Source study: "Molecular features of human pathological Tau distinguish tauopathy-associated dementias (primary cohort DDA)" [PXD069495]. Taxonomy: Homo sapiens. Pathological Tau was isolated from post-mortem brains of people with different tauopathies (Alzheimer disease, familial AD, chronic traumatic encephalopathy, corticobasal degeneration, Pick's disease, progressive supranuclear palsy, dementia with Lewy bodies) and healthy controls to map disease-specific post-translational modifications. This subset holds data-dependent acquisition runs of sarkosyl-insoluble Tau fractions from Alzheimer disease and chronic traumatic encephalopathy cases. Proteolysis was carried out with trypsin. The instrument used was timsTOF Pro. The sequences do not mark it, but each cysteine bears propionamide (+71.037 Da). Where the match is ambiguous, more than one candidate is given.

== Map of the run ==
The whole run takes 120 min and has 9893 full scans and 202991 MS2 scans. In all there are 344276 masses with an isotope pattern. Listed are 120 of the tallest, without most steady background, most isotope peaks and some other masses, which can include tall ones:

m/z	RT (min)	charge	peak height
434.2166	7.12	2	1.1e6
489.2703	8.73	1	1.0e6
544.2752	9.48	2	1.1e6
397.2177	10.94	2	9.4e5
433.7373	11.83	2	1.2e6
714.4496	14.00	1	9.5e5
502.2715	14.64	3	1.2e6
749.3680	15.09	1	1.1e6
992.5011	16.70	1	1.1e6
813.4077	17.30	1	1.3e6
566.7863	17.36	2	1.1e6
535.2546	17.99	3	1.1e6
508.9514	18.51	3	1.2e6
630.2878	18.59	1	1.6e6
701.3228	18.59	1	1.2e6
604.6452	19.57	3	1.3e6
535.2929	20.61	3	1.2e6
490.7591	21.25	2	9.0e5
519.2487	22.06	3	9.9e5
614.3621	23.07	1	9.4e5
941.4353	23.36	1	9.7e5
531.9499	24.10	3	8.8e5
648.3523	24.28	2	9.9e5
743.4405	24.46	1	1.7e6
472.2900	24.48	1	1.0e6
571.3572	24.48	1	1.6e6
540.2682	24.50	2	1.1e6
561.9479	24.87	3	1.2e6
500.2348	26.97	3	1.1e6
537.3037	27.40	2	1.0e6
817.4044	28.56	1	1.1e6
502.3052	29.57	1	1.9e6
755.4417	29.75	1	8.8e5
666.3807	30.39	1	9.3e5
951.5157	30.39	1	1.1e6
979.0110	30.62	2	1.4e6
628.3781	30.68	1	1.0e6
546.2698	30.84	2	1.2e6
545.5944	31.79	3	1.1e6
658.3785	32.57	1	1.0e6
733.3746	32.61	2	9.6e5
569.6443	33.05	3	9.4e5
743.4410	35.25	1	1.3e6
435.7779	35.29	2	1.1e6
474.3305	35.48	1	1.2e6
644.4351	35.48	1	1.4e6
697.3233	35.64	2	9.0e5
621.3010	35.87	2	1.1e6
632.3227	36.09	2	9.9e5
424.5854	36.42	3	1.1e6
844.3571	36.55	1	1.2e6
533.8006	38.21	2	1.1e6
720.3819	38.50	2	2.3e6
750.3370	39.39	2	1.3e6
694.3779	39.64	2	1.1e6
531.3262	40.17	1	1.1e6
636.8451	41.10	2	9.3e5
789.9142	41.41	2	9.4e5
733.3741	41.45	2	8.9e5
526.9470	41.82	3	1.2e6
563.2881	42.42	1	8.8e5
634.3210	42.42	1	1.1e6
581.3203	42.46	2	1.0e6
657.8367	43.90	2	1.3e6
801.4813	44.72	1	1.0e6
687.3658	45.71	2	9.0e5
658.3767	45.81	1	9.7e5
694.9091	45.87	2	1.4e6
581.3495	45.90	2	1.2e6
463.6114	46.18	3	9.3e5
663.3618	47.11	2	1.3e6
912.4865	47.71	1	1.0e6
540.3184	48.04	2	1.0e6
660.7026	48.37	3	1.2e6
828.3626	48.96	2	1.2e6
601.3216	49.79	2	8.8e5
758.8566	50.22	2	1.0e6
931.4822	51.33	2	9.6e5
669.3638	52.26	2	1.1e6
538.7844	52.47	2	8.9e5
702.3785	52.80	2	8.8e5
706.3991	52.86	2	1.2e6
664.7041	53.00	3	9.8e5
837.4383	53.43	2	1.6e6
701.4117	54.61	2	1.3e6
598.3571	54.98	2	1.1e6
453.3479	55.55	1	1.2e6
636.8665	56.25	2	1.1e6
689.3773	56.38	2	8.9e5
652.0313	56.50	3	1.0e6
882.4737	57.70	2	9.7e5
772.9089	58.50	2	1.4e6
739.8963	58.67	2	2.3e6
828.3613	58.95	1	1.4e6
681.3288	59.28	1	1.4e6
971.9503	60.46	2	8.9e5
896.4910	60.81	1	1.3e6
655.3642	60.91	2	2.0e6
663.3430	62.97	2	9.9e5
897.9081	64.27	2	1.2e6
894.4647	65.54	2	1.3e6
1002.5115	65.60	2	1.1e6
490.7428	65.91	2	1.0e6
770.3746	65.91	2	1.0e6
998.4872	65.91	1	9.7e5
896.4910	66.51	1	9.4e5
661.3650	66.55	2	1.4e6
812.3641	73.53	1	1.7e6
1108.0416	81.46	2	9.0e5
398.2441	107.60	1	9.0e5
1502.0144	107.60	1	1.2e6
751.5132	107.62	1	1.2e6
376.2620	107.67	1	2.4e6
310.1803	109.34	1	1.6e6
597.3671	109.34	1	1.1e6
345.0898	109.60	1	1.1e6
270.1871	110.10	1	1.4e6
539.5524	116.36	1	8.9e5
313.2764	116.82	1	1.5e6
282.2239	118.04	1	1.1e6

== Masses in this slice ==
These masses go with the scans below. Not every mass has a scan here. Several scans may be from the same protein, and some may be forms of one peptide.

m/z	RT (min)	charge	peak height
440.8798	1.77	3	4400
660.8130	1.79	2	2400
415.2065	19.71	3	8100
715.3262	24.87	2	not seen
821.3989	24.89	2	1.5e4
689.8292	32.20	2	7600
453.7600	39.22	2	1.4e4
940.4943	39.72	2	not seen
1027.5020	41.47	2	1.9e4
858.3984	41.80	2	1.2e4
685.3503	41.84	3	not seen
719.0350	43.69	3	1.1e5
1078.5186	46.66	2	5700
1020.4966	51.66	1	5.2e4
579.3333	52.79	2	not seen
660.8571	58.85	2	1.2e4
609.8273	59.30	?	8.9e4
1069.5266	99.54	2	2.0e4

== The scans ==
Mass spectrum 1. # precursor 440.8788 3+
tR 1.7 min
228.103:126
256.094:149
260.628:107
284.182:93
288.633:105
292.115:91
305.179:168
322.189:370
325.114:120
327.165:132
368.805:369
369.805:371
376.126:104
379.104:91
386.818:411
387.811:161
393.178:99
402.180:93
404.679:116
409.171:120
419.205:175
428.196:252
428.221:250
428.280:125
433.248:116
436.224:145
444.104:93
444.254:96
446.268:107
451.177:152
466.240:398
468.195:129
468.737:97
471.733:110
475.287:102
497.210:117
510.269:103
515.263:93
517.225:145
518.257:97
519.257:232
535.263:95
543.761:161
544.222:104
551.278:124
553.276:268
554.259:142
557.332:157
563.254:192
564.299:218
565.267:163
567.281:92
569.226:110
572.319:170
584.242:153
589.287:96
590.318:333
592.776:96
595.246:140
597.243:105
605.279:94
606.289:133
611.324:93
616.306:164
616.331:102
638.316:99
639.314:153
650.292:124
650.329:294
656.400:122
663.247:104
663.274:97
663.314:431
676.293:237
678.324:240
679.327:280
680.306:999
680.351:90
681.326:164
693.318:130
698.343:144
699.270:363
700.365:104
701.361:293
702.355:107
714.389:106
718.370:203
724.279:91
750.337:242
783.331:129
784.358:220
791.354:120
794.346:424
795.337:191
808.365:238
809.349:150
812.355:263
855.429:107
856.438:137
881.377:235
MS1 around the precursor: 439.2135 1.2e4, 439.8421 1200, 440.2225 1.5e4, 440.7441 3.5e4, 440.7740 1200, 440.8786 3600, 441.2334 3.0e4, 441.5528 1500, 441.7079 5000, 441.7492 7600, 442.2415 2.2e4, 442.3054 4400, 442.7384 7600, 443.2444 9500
Annotated peaks: y4 (475.287), y5 (590.318), y6 (718.370), y7 (855.429), y7++ (428.221), y8++ (471.733), y10++ (543.761), y6-H2O (700.365)
Shortlist:
* FSGSSHQDLSQK (prob. 0.85)
From: Ribose-phosphate pyrophosphokinase 1 (PRPS1, P60891) (or a close relative)

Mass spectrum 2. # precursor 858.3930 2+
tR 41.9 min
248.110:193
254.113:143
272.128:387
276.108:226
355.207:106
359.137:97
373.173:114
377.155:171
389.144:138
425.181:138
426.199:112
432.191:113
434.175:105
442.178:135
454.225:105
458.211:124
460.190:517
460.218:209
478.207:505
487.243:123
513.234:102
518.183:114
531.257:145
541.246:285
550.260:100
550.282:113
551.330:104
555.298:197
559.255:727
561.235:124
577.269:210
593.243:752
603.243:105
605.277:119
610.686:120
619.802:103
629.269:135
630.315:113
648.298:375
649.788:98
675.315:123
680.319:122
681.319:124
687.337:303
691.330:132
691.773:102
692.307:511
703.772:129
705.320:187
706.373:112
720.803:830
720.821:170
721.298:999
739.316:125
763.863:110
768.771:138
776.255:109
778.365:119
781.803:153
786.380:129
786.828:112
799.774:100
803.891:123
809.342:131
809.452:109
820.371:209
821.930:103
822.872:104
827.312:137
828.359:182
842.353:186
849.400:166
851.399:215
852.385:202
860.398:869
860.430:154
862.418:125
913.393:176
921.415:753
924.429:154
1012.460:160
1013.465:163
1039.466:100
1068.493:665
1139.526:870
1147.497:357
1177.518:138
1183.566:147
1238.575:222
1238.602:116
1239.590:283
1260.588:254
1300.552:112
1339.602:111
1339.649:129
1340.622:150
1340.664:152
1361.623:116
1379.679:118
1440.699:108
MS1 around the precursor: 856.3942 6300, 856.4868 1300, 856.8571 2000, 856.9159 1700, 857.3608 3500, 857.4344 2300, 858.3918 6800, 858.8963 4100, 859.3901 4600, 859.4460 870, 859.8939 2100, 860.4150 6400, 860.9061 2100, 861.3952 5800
Annotated peaks: y4 (478.207), y5 (593.243), y6 (692.307), y7 (820.371), y8 (921.415), y9 (1068.493), y10 (1139.526), y11 (1238.602), y11++ (619.802), y12 (1339.649), y13 (1440.699), b3 (377.155), b5 (577.269), b6 (648.298), b11 (1238.575), y3-H2O (373.173), b3-H2O (359.137), b4-H2O (460.190), b5-H2O (559.255), a2 (248.110), precursor-H2O++ (849.400), y12 isotope (1340.664)
Shortlist:
* TCTTVAFTQVN[Deamidated]SEDK (prob. 0.98)
From: Large ribosomal subunit protein eL8 (RPL7A, P62424)

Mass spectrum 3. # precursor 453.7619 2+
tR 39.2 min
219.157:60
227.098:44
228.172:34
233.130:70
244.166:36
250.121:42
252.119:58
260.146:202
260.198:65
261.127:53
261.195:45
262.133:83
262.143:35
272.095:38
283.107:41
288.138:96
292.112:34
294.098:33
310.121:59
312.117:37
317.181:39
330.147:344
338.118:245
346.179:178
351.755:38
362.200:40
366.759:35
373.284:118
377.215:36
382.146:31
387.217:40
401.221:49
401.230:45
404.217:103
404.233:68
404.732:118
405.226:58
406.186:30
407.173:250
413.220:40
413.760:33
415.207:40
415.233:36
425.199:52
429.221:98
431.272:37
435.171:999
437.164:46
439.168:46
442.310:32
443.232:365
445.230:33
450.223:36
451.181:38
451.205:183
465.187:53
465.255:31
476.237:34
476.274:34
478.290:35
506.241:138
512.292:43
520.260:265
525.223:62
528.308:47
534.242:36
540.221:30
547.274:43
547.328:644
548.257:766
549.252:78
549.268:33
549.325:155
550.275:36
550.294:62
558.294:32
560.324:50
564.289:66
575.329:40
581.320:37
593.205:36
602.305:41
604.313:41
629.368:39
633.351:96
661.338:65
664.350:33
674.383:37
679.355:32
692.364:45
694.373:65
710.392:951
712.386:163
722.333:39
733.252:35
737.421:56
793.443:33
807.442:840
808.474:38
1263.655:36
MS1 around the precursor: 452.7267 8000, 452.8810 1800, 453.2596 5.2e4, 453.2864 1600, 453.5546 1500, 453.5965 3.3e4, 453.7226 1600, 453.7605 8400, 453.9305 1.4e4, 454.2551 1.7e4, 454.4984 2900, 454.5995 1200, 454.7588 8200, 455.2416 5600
Annotated peaks: y2 (260.198), y3 (373.284), y4 (547.328), y5 (710.392), y6 (807.442), y6++ (404.233), b4 (534.242), int(CII) (401.221), int(PYC) (435.171), int(YCI) (451.205), int(PYCI) (548.257), int(YCII) (564.289), int(PYCII) (661.338)
Shortlist:
* VPYCIIK (prob. 0.95)
From: Large ribosomal subunit protein eL8 (RPL7A, P62424)

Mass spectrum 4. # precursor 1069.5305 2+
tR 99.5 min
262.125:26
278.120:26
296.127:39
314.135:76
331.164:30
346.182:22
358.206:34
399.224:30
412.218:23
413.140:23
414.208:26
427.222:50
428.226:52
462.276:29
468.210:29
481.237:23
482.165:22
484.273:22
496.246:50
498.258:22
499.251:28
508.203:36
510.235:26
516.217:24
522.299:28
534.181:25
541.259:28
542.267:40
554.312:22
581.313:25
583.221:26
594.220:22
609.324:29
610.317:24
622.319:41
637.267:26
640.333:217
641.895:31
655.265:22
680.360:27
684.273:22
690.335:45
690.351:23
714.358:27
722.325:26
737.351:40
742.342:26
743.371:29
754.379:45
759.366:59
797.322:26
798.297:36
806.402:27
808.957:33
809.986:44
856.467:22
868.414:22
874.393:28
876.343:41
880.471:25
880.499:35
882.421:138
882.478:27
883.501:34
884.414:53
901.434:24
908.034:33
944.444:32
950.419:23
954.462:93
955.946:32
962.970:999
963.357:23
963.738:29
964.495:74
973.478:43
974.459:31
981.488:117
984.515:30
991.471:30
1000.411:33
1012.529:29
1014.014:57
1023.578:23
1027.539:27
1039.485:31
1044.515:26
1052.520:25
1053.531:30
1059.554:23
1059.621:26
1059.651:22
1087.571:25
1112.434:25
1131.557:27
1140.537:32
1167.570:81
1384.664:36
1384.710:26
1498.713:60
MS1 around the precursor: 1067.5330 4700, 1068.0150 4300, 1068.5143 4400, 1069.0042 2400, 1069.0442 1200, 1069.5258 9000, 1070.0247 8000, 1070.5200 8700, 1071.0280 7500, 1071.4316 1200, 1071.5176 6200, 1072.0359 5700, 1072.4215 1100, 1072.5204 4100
Annotated peaks: y4 (496.246), y5 (609.324), y6 (680.360), y8 (882.421), y9 (981.488), y10 (1052.520), y13 (1384.664), y14 (1498.713), y15++ (806.402), y18++ (962.970), b4 (412.218), b6 (640.333), b7 (754.379), b8 (901.434), b6-H2O (622.319), b7-NH3 (737.351), b8-NH3 (884.414), b9-H2O (954.462), b11-NH3 (1140.537), int(PTD) (314.135), int(PTDIN) (541.259), y10 isotope (1053.531)
Shortlist:
* NVPTDINFANAVSDALDSFK (prob. 0.99)
From: Glycerophosphocholine cholinephosphodiesterase ENPP6 (ENPP6, Q6UWR7)

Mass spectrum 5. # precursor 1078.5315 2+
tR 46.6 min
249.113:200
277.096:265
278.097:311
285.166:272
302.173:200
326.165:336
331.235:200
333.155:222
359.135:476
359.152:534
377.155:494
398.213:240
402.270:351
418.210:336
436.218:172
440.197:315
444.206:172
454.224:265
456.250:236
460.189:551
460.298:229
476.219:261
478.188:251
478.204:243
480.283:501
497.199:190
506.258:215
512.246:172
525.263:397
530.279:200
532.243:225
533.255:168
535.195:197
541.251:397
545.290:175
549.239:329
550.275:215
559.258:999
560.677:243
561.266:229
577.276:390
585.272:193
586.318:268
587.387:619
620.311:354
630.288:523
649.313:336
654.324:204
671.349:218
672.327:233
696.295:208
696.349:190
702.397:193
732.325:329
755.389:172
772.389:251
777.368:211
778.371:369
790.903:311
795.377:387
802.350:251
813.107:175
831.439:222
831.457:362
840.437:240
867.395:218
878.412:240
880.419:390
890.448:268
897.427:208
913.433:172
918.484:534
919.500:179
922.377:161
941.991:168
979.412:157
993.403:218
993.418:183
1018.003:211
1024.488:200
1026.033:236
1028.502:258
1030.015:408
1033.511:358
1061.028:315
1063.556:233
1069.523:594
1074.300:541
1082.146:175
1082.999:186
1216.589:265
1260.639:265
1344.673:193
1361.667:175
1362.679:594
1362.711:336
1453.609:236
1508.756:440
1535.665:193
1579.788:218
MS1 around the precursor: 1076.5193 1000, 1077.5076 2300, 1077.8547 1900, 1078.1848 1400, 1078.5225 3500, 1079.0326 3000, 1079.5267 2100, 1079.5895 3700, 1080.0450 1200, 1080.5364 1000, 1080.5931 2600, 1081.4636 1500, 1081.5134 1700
Relative to scan 2, this peptide measures about 440.28 Da heavier. The peaks in common include scan 2's b3 and b5. Moved by the same mass: scan 2's y4 to 918.484 (y9 here), y5 to 1033.511 (y10 here), y7 to 1260.639 (y12 here), y8 to 1361.667 (y13 here), y9 to 1508.756 (y14 here).
Annotated peaks: y3 (331.235), y4 (402.270), y6 (587.387), y8 (831.457), y9 (918.484), y10 (1033.511), y12 (1260.639), y13 (1361.667), y14 (1508.756), y15 (1579.788), y17++ (890.448), b3 (377.155), b4 (478.204), b5 (577.276), b7 (795.377), b9 (1024.488), b17++ (913.433), y13-NH3 (1344.673), y16-NH3++ (831.439), b3-H2O (359.135), b4-H2O (460.189), b5-H2O (559.258), b6-H2O (630.288), b7-H2O (777.368), b8-H2O (878.412), precursor-H2O++ (1069.523), int(TTV) (302.173), int(TQVN[Deamidated]) (444.206), int(CTTV) (476.219)
Shortlist:
* TCTTVAFTQVN[Deamidated]SEDKGALAK (prob. 0.98)
From: Large ribosomal subunit protein eL8 (RPL7A, P62424)

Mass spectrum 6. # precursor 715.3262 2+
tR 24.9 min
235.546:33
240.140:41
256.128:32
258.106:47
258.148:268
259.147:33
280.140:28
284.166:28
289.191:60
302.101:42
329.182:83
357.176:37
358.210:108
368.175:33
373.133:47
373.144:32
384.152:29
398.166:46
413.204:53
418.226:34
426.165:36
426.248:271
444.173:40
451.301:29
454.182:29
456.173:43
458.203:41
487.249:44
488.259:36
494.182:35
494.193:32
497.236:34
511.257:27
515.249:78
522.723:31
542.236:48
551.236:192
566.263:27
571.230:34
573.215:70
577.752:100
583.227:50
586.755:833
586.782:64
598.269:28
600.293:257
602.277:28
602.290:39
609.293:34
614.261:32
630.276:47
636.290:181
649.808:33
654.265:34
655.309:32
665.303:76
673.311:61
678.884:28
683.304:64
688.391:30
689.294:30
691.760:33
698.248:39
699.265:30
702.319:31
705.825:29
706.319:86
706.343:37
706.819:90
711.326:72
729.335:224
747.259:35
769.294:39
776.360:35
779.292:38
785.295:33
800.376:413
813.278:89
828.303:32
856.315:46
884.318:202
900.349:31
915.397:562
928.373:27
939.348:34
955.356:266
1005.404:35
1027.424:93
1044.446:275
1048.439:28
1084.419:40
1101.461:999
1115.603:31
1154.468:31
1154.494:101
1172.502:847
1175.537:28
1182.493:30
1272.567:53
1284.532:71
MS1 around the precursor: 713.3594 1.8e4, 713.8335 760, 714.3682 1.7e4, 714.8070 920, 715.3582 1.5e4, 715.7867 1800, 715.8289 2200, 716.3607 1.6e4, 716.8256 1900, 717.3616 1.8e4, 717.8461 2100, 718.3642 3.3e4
Annotated peaks: y3 (289.191), y4 (426.248), y5 (600.293), y6 (729.335), y7 (800.376), y8 (915.397), y8++ (458.203), y9 (1044.446), y9++ (522.723), y10 (1101.461), y10++ (551.236), y11 (1172.502), y11++ (586.755), y12++ (636.290), b3 (258.148), b4 (329.182), b6 (515.249), b7 (630.276), b11++ (571.230), y6-H2O (711.326), y9-NH3 (1027.424), y10-H2O++ (542.236), y11-H2O (1154.494), y11-H2O++ (577.752), b6-H2O (497.236), b8-H2O (683.304), a6 (487.249), a7 (602.277), precursor-H2O++ (706.319), precursor-NH3++ (706.819), int(HAA) (280.140), int(GED) (302.101), int(VAGE) (357.176), int(AGED) (373.133)
Shortlist:
* TGVAGEDAECHAAK (prob. 0.99)
From: Importin-7 (IPO7, O95373)

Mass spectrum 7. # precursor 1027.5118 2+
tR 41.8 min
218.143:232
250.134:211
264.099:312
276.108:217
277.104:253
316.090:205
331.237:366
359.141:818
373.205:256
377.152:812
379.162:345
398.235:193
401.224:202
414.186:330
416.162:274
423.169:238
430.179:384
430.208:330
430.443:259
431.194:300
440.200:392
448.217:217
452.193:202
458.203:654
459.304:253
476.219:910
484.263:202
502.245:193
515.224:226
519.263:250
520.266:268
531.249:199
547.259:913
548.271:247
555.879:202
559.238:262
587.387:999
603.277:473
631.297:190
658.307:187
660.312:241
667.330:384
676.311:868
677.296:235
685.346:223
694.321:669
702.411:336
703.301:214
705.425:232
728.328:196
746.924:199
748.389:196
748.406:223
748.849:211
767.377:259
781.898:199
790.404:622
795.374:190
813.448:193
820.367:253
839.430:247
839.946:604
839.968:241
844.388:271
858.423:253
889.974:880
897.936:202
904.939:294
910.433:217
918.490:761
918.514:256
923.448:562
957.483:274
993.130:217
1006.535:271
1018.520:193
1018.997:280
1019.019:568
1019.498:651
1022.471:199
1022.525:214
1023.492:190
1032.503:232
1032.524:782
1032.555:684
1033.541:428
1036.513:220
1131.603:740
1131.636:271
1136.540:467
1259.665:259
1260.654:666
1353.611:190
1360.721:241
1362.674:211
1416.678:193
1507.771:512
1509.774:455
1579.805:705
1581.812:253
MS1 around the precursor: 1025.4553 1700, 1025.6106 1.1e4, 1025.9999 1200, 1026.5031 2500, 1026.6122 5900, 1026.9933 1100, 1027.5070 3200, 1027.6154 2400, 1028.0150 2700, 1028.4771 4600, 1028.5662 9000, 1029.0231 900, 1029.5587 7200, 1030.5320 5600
Relative to scan 5, the neutral mass is about 102.04 Da lighter. The peaks in common include scan 5's y3, y6 and y9. Moved by the same mass, divided by the ion's charge: scan 5's y17++ to 839.430 (y16++ here).
Annotated peaks: y3 (331.237), y6 (587.387), y7 (702.411), y9 (918.490), y10 (1032.524), y11 (1131.603), y12 (1259.665), y13 (1360.721), y14 (1507.771), y16++ (839.430), y17++ (889.974), b3 (377.152), b4 (476.219), b5 (547.259), b6 (694.321), b7 (795.374), b10 (1136.540), y8-H2O (813.448), b3-H2O (359.141), b4-H2O (458.203), b6-H2O (676.311), b17-NH3++ (910.433), a5 (519.263), a7 (767.377), precursor-H2O++ (1018.520), precursor-NH3++ (1018.997), int(AFTQ) (448.217), precursor-NH3++ isotope (1019.498)
Shortlist:
* CTTVAFTQVNSEDKGALAK (prob. 0.99)
From: Large ribosomal subunit protein eL8 (RPL7A, P62424)

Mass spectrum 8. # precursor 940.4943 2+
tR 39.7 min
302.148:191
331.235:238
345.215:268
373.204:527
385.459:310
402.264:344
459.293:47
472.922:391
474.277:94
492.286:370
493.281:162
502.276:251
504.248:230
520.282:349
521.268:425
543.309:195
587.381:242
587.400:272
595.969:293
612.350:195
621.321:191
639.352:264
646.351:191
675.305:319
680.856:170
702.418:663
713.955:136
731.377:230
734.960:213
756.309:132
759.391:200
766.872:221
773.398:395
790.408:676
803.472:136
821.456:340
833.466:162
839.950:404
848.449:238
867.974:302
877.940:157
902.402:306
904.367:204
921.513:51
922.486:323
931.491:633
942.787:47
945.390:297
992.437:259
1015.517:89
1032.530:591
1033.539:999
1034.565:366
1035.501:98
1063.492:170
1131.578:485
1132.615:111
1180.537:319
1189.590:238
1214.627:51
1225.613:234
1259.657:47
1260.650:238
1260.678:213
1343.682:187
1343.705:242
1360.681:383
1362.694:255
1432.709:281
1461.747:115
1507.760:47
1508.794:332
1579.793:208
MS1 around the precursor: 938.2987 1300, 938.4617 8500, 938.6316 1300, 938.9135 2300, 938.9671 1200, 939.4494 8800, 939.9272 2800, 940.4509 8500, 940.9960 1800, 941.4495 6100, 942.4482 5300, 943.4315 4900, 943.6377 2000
Against scan 7, the neutral mass is about 174.03 Da lighter. Recurring here: that scan's y3, y6, y7, y10, y11, y12 and y14. Shifted by that mass: that scan's b6 to 520.282 (b5 here).
Annotated peaks: y3 (331.235), y4 (402.264), y5 (459.293), y6 (587.381), y7 (702.418), y10 (1032.530), y11 (1131.578), y12 (1259.657), y13 (1360.681), y13++ (680.856), y14 (1507.760), b4 (373.204), b5 (520.282), b6 (621.321), b8 (848.449), y10-NH3 (1015.517), y13-NH3 (1343.682), b7-H2O (731.377), b15-NH3++ (766.872), a4 (345.215), precursor-H2O++ (931.491)
Shortlist:
* TTVAFTQVNSEDKGALAK (prob. 0.99)
From: Large ribosomal subunit protein eL8 (RPL7A, P62424)

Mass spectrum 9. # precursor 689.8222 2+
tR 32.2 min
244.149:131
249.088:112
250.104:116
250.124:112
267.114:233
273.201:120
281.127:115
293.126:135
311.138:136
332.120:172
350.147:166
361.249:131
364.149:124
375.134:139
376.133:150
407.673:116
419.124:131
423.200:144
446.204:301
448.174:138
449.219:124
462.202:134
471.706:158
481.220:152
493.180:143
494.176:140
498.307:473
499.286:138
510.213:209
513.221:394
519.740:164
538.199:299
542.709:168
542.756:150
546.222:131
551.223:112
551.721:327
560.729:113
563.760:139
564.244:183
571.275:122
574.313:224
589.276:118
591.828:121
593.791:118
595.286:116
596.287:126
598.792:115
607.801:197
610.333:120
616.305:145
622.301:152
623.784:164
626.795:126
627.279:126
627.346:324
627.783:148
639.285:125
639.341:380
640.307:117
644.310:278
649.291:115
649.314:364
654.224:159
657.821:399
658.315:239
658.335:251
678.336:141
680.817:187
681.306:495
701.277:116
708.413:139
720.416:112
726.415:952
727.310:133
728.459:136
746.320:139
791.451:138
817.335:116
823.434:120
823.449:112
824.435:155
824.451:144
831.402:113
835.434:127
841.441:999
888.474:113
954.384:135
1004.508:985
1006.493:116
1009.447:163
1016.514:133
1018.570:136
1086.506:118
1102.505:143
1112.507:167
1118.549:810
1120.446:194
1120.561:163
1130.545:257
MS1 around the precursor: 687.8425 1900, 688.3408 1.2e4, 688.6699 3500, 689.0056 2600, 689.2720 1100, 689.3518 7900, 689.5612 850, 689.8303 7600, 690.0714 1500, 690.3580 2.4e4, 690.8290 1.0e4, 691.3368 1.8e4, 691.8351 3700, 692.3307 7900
Annotated peaks: no assignments
Shortlist: no reliable match

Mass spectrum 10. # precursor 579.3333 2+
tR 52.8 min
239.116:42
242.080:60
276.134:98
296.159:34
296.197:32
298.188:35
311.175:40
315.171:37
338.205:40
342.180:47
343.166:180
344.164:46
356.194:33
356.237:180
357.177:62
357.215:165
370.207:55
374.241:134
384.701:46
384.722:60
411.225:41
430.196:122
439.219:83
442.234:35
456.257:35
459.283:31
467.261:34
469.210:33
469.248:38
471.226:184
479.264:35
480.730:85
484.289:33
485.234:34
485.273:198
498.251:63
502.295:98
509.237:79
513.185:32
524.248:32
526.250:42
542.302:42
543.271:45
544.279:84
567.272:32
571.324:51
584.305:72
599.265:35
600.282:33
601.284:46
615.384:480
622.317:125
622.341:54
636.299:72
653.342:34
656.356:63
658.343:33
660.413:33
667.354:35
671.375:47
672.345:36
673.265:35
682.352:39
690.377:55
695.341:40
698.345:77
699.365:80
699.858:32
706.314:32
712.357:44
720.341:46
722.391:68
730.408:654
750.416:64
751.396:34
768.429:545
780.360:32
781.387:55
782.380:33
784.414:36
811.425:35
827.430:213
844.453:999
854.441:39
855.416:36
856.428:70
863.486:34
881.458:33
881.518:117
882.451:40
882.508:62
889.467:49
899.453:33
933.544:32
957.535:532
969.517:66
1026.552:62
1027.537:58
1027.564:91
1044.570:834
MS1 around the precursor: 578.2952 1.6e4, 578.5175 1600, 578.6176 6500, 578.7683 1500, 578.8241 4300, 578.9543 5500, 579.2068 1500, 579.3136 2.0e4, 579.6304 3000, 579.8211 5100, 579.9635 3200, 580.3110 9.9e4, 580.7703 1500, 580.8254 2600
Annotated peaks: y3 (374.241), y4 (502.295), y5 (615.384), y6 (730.408), y7 (844.453), y8 (957.535), y8++ (479.264), y9 (1044.570), b5 (543.271), b6 (656.356), b7 (784.414), y3-NH3 (357.215), y4-H2O (484.289), y4-NH3 (485.273), y7-NH3 (827.430), y9-H2O (1026.552), y9-NH3 (1027.537), b3-H2O (296.197), b4-NH3 (411.225), b5-NH3 (526.250), int(QQV) (356.194), int(DLQ) (357.177), int(LQQ) (370.207), int(DLQQ) (485.234)
Shortlist:
* ISLNDLQQVK (prob. 0.99)
From: Glycerophosphocholine cholinephosphodiesterase ENPP6 (ENPP6, Q6UWR7)

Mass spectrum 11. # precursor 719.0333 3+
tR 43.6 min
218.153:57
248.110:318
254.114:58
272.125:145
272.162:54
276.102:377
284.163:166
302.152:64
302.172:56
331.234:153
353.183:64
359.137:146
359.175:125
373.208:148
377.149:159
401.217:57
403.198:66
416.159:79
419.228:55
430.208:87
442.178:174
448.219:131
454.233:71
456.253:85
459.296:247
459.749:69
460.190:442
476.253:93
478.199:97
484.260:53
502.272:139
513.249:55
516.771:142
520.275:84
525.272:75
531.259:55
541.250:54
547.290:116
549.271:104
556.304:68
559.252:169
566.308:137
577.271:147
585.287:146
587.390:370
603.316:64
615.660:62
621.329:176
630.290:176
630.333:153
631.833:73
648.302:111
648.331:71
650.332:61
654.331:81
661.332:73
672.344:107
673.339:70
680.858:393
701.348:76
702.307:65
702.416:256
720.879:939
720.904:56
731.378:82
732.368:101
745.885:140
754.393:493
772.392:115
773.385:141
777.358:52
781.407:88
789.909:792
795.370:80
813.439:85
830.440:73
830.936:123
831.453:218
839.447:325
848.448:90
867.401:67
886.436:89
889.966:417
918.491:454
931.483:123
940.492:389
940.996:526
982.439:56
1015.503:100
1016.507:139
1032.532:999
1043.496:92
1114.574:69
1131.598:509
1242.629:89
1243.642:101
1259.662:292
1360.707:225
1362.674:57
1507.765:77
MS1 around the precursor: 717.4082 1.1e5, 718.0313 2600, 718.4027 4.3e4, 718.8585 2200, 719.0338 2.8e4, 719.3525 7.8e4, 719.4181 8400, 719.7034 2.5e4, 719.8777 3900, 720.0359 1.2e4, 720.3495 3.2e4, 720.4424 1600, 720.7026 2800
Relative to scan 5, the neutral mass is about 0.97 Da lighter. Recurring here: that scan's b3, b4, b5, b7, y3, y6, y8 and y9. Moved by the same mass, divided by the ion's charge: that scan's y10 to 1032.532, y12 to 1259.662, y13 to 1360.707, y14 to 1507.765, y17++ to 889.966.
Annotated peaks: y2 (218.153), y3 (331.234), y5 (459.296), y6 (587.390), y7 (702.416), y8 (831.453), y9 (918.491), y9++ (459.749), y10 (1032.532), y10++ (516.771), y11 (1131.598), y11++ (566.308), y12 (1259.662), y12++ (630.333), y13 (1360.707), y13++ (680.858), y14 (1507.765), y14++ (754.393), y15++ (789.909), y16++ (839.447), y17++ (889.966), y18++ (940.492), b2 (276.102), b3 (377.149), b4 (478.199), b5 (577.271), b6 (648.302), b7 (795.370), y8-H2O (813.439), y10-NH3 (1015.503), y11-NH3 (1114.574), y12-NH3 (1242.629), y12-H2O++ (621.329), y13-NH3++ (672.344), y14-NH3++ (745.885), y15-NH3++ (781.407), y16-H2O++ (830.440), y16-NH3++ (830.936), y18-H2O++ (931.483), b3-H2O (359.137), b4-H2O (460.190), b5-H2O (559.252), b6-H2O (630.290), b7-H2O (777.358), a2 (248.110), a5 (549.271), int(TVA) (272.162), int(TTV-H2O) (284.163), int(TTV) (302.172), int(TTVA) (373.208), int(TVAF) (419.228), int(AFTQ) (448.219), int(FTQV) (476.253), y18++ isotope (940.996), y12-NH3 isotope (1243.642)
Shortlist:
* TCTTVAFTQVNSEDKGALAK (prob. 0.99)
From: Large ribosomal subunit protein eL8 (RPL7A, P62424)

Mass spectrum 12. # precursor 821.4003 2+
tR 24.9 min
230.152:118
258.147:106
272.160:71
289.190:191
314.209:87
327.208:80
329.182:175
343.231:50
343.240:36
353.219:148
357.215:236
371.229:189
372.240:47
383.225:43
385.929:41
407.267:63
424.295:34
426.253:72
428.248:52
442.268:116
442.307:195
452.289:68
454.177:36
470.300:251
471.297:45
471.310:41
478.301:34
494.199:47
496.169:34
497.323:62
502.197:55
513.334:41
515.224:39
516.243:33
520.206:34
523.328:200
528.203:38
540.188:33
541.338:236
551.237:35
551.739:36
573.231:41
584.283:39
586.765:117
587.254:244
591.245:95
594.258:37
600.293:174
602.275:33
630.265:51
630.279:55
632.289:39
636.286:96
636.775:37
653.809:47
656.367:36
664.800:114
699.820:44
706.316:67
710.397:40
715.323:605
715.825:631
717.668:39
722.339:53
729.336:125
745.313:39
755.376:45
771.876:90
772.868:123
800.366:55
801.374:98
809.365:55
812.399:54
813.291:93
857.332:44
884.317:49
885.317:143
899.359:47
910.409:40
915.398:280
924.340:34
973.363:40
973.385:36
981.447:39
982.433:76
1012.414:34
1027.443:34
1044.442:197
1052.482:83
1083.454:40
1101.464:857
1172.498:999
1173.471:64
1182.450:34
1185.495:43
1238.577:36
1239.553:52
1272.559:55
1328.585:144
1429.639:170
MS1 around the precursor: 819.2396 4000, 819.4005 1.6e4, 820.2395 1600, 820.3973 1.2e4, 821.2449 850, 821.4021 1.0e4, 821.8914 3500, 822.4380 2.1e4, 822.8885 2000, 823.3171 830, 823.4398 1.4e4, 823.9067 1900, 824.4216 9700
Relative to scan 6, this peptide measures about 212.15 Da heavier. The peaks in common include that scan's y7, y8, y9, y10, y10++, y11, y11++ and y12++. Moved by the same mass: scan 6's b3 to 470.300 (b5 here), b4 to 541.338 (b6 here).
Annotated peaks: y3 (289.190), y4 (426.253), y5 (600.293), y6 (729.336), y7 (800.366), y8 (915.398), y9 (1044.442), y10 (1101.464), y10++ (551.237), y11 (1172.498), y11++ (586.765), y12++ (636.286), y13 (1328.585), y13++ (664.800), y14 (1429.639), y14++ (715.323), y15++ (771.876), b3 (314.209), b4 (371.229), b5 (470.300), b6 (541.338), y3-NH3 (272.160), y10-H2O (1083.454), y14-H2O++ (706.316), b4-H2O (353.219), b5-H2O (452.289), b6-H2O (523.328), a4 (343.231), a5 (442.307), precursor-H2O++ (812.399), int(TGV) (258.147), int(TGVA) (329.182), y10++ isotope (551.739), y14++ isotope (715.825)
Shortlist:
* VLTGVAGEDAECHAAK (prob. 0.99)
From: Importin-7 (IPO7, O95373)

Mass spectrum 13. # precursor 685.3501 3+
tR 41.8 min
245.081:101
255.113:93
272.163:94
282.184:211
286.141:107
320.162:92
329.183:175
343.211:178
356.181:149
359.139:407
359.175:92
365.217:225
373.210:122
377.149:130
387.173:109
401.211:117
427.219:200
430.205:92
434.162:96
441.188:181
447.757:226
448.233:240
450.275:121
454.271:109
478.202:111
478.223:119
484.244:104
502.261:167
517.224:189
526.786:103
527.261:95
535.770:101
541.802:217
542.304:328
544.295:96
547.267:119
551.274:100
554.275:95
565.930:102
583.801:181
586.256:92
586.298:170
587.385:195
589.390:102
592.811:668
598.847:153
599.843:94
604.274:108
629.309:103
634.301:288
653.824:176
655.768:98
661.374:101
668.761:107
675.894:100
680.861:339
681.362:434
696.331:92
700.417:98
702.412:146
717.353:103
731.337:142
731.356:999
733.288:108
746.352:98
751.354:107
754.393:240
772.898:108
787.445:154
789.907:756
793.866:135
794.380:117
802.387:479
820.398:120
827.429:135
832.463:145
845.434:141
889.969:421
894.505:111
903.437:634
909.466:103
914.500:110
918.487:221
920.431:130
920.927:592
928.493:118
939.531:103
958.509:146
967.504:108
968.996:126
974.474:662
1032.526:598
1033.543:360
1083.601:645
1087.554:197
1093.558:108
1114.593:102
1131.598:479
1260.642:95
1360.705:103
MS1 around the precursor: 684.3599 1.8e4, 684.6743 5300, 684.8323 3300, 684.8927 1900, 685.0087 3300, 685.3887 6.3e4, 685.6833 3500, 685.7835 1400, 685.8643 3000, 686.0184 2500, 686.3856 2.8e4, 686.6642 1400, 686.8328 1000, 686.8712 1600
The same neutral mass as scan 7, at another charge and at about the same time. Recurring here: scan 7's b3, y6, y7, y9, y10, y11, y13 and y17++.
Annotated peaks: y6 (587.385), y7 (702.412), y9 (918.487), y10 (1032.526), y11 (1131.598), y13 (1360.705), y13++ (680.861), y14++ (754.393), y15++ (789.907), y17++ (889.969), b3 (377.149), b3-H2O (359.139), int(AFT) (320.162), int(TQV) (329.183), int(TTVA) (373.210), y13++ isotope (681.362)
Shortlist:
* CTTVAFTQVNSEDKGALAK (prob. 0.99)
From: Large ribosomal subunit protein eL8 (RPL7A, P62424)

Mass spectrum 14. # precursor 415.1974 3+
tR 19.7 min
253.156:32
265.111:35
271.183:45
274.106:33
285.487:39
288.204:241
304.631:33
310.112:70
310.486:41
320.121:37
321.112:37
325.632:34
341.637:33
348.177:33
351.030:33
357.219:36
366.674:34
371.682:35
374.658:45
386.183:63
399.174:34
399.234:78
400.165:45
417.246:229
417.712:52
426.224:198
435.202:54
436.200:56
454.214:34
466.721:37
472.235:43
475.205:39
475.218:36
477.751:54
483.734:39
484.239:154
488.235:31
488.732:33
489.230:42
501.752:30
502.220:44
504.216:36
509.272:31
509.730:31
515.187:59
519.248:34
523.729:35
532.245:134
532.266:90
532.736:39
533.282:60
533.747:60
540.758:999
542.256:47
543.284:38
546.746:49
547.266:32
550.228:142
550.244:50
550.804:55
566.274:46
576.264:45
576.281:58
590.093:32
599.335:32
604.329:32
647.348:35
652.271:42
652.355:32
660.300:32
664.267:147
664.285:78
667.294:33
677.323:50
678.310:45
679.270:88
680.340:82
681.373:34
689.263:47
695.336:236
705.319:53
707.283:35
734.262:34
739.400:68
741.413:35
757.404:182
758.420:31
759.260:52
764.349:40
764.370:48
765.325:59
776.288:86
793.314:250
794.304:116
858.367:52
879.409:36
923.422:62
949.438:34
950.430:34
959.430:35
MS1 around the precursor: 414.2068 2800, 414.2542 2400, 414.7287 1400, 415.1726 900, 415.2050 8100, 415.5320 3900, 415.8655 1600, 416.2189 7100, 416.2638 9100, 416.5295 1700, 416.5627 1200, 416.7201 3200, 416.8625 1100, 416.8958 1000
Annotated peaks: y2 (288.204), y3 (417.246), y4 (532.266), y5 (695.336), y5++ (348.177), y6++ (426.224), y7++ (483.734), y8++ (540.758), y3-H2O (399.234), y5-H2O (677.323), y5-NH3 (678.310), y6-NH3++ (417.712), y7-NH3 (949.438), y7-NH3++ (475.218), y8-NH3++ (532.245), int(DRY) (435.202), int(DRYD) (550.228)
Shortlist:
* YNDRYDEIR (prob. 0.99)
From: Large ribosomal subunit protein eL8 (RPL7A, P62424)

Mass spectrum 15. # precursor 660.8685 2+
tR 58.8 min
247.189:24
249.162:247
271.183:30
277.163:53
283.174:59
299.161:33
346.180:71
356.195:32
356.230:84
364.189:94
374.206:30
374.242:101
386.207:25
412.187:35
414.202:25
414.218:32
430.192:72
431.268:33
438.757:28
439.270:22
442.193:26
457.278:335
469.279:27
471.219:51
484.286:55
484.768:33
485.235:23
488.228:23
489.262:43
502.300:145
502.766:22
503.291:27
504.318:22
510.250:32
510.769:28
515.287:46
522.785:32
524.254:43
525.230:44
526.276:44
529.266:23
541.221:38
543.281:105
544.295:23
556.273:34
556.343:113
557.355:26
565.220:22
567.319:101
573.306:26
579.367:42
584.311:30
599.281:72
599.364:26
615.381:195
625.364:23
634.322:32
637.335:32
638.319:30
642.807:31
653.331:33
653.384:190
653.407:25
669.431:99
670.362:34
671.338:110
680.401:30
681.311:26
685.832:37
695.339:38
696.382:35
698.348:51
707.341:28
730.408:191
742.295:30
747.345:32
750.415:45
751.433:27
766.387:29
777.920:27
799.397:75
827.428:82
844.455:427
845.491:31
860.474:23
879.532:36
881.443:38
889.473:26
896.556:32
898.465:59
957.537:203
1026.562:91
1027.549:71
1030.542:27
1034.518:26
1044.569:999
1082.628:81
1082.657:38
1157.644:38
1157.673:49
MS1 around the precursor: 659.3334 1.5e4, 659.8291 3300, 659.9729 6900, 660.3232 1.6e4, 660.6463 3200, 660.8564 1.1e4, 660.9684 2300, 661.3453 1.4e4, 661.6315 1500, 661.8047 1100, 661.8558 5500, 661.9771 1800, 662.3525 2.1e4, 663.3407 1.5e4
Relative to scan 10, this peptide measures about 163.07 Da heavier. Shared peaks include scan 10's y3, y4, y5, y6, y7, y8 and y9.
Annotated peaks: y3 (374.242), y4 (502.300), y5 (615.381), y6 (730.408), y7 (844.455), y8 (957.537), y9 (1044.569), y9++ (522.785), y10 (1157.644), b3 (364.189), y3-H2O (356.230), y4-H2O (484.286), y7-NH3 (827.428), y7-NH3++ (414.218), y9-H2O (1026.562), y9-NH3 (1027.549), b3-H2O (346.180), b5-H2O (573.306), a2 (249.162), int(QQV) (356.195), int(SLND) (430.192), int(LQQV) (469.279), int(NDLQ) (471.219), int(DLQQ) (485.235)
Shortlist:
* YISLNDLQQVK (prob. 0.99)
From: Glycerophosphocholine cholinephosphodiesterase ENPP6 (ENPP6, Q6UWR7)

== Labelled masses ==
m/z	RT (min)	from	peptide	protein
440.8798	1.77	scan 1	FSGSSHQDLSQK	PRPS1 (or a close relative)
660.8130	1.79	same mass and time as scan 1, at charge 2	FSGSSHQDLSQK	PRPS1 (or a close relative)
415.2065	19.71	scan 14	YNDRYDEIR	RPL7A
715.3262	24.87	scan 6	TGVAGEDAECHAAK	IPO7
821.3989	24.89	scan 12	VLTGVAGEDAECHAAK	IPO7
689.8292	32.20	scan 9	no label	-
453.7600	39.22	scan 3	VPYCIIK	RPL7A
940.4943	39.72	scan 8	TTVAFTQVNSEDKGALAK	RPL7A
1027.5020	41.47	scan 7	CTTVAFTQVNSEDKGALAK	RPL7A
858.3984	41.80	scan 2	TCTTVAFTQVN[Deamidated]SEDK	RPL7A
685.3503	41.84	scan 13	CTTVAFTQVNSEDKGALAK	RPL7A
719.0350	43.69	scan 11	TCTTVAFTQVNSEDKGALAK	RPL7A
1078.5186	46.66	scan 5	TCTTVAFTQVN[Deamidated]SEDKGALAK	RPL7A
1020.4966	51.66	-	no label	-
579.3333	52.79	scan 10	ISLNDLQQVK	ENPP6
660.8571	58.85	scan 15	YISLNDLQQVK	ENPP6
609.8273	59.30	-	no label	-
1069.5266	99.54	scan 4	NVPTDINFANAVSDALDSFK	ENPP6

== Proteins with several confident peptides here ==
- Scans 2, 3, 5, 7, 8, 11, 13 and 14: 6 peptides of Large ribosomal subunit protein eL8 (RPL7A, P62424). These scans cover residues 179-185, 198-217 and 226-234 of its 266 residues.
- Scans 4, 10 and 15: 3 peptides of Glycerophosphocholine cholinephosphodiesterase ENPP6 (ENPP6, Q6UWR7). These scans cover residues 159-178 and 258-268 of its 440 residues.
- Scans 6 and 12: 2 peptides of Importin-7 (IPO7, O95373). These scans cover residues 725-740 of its 1038 residues.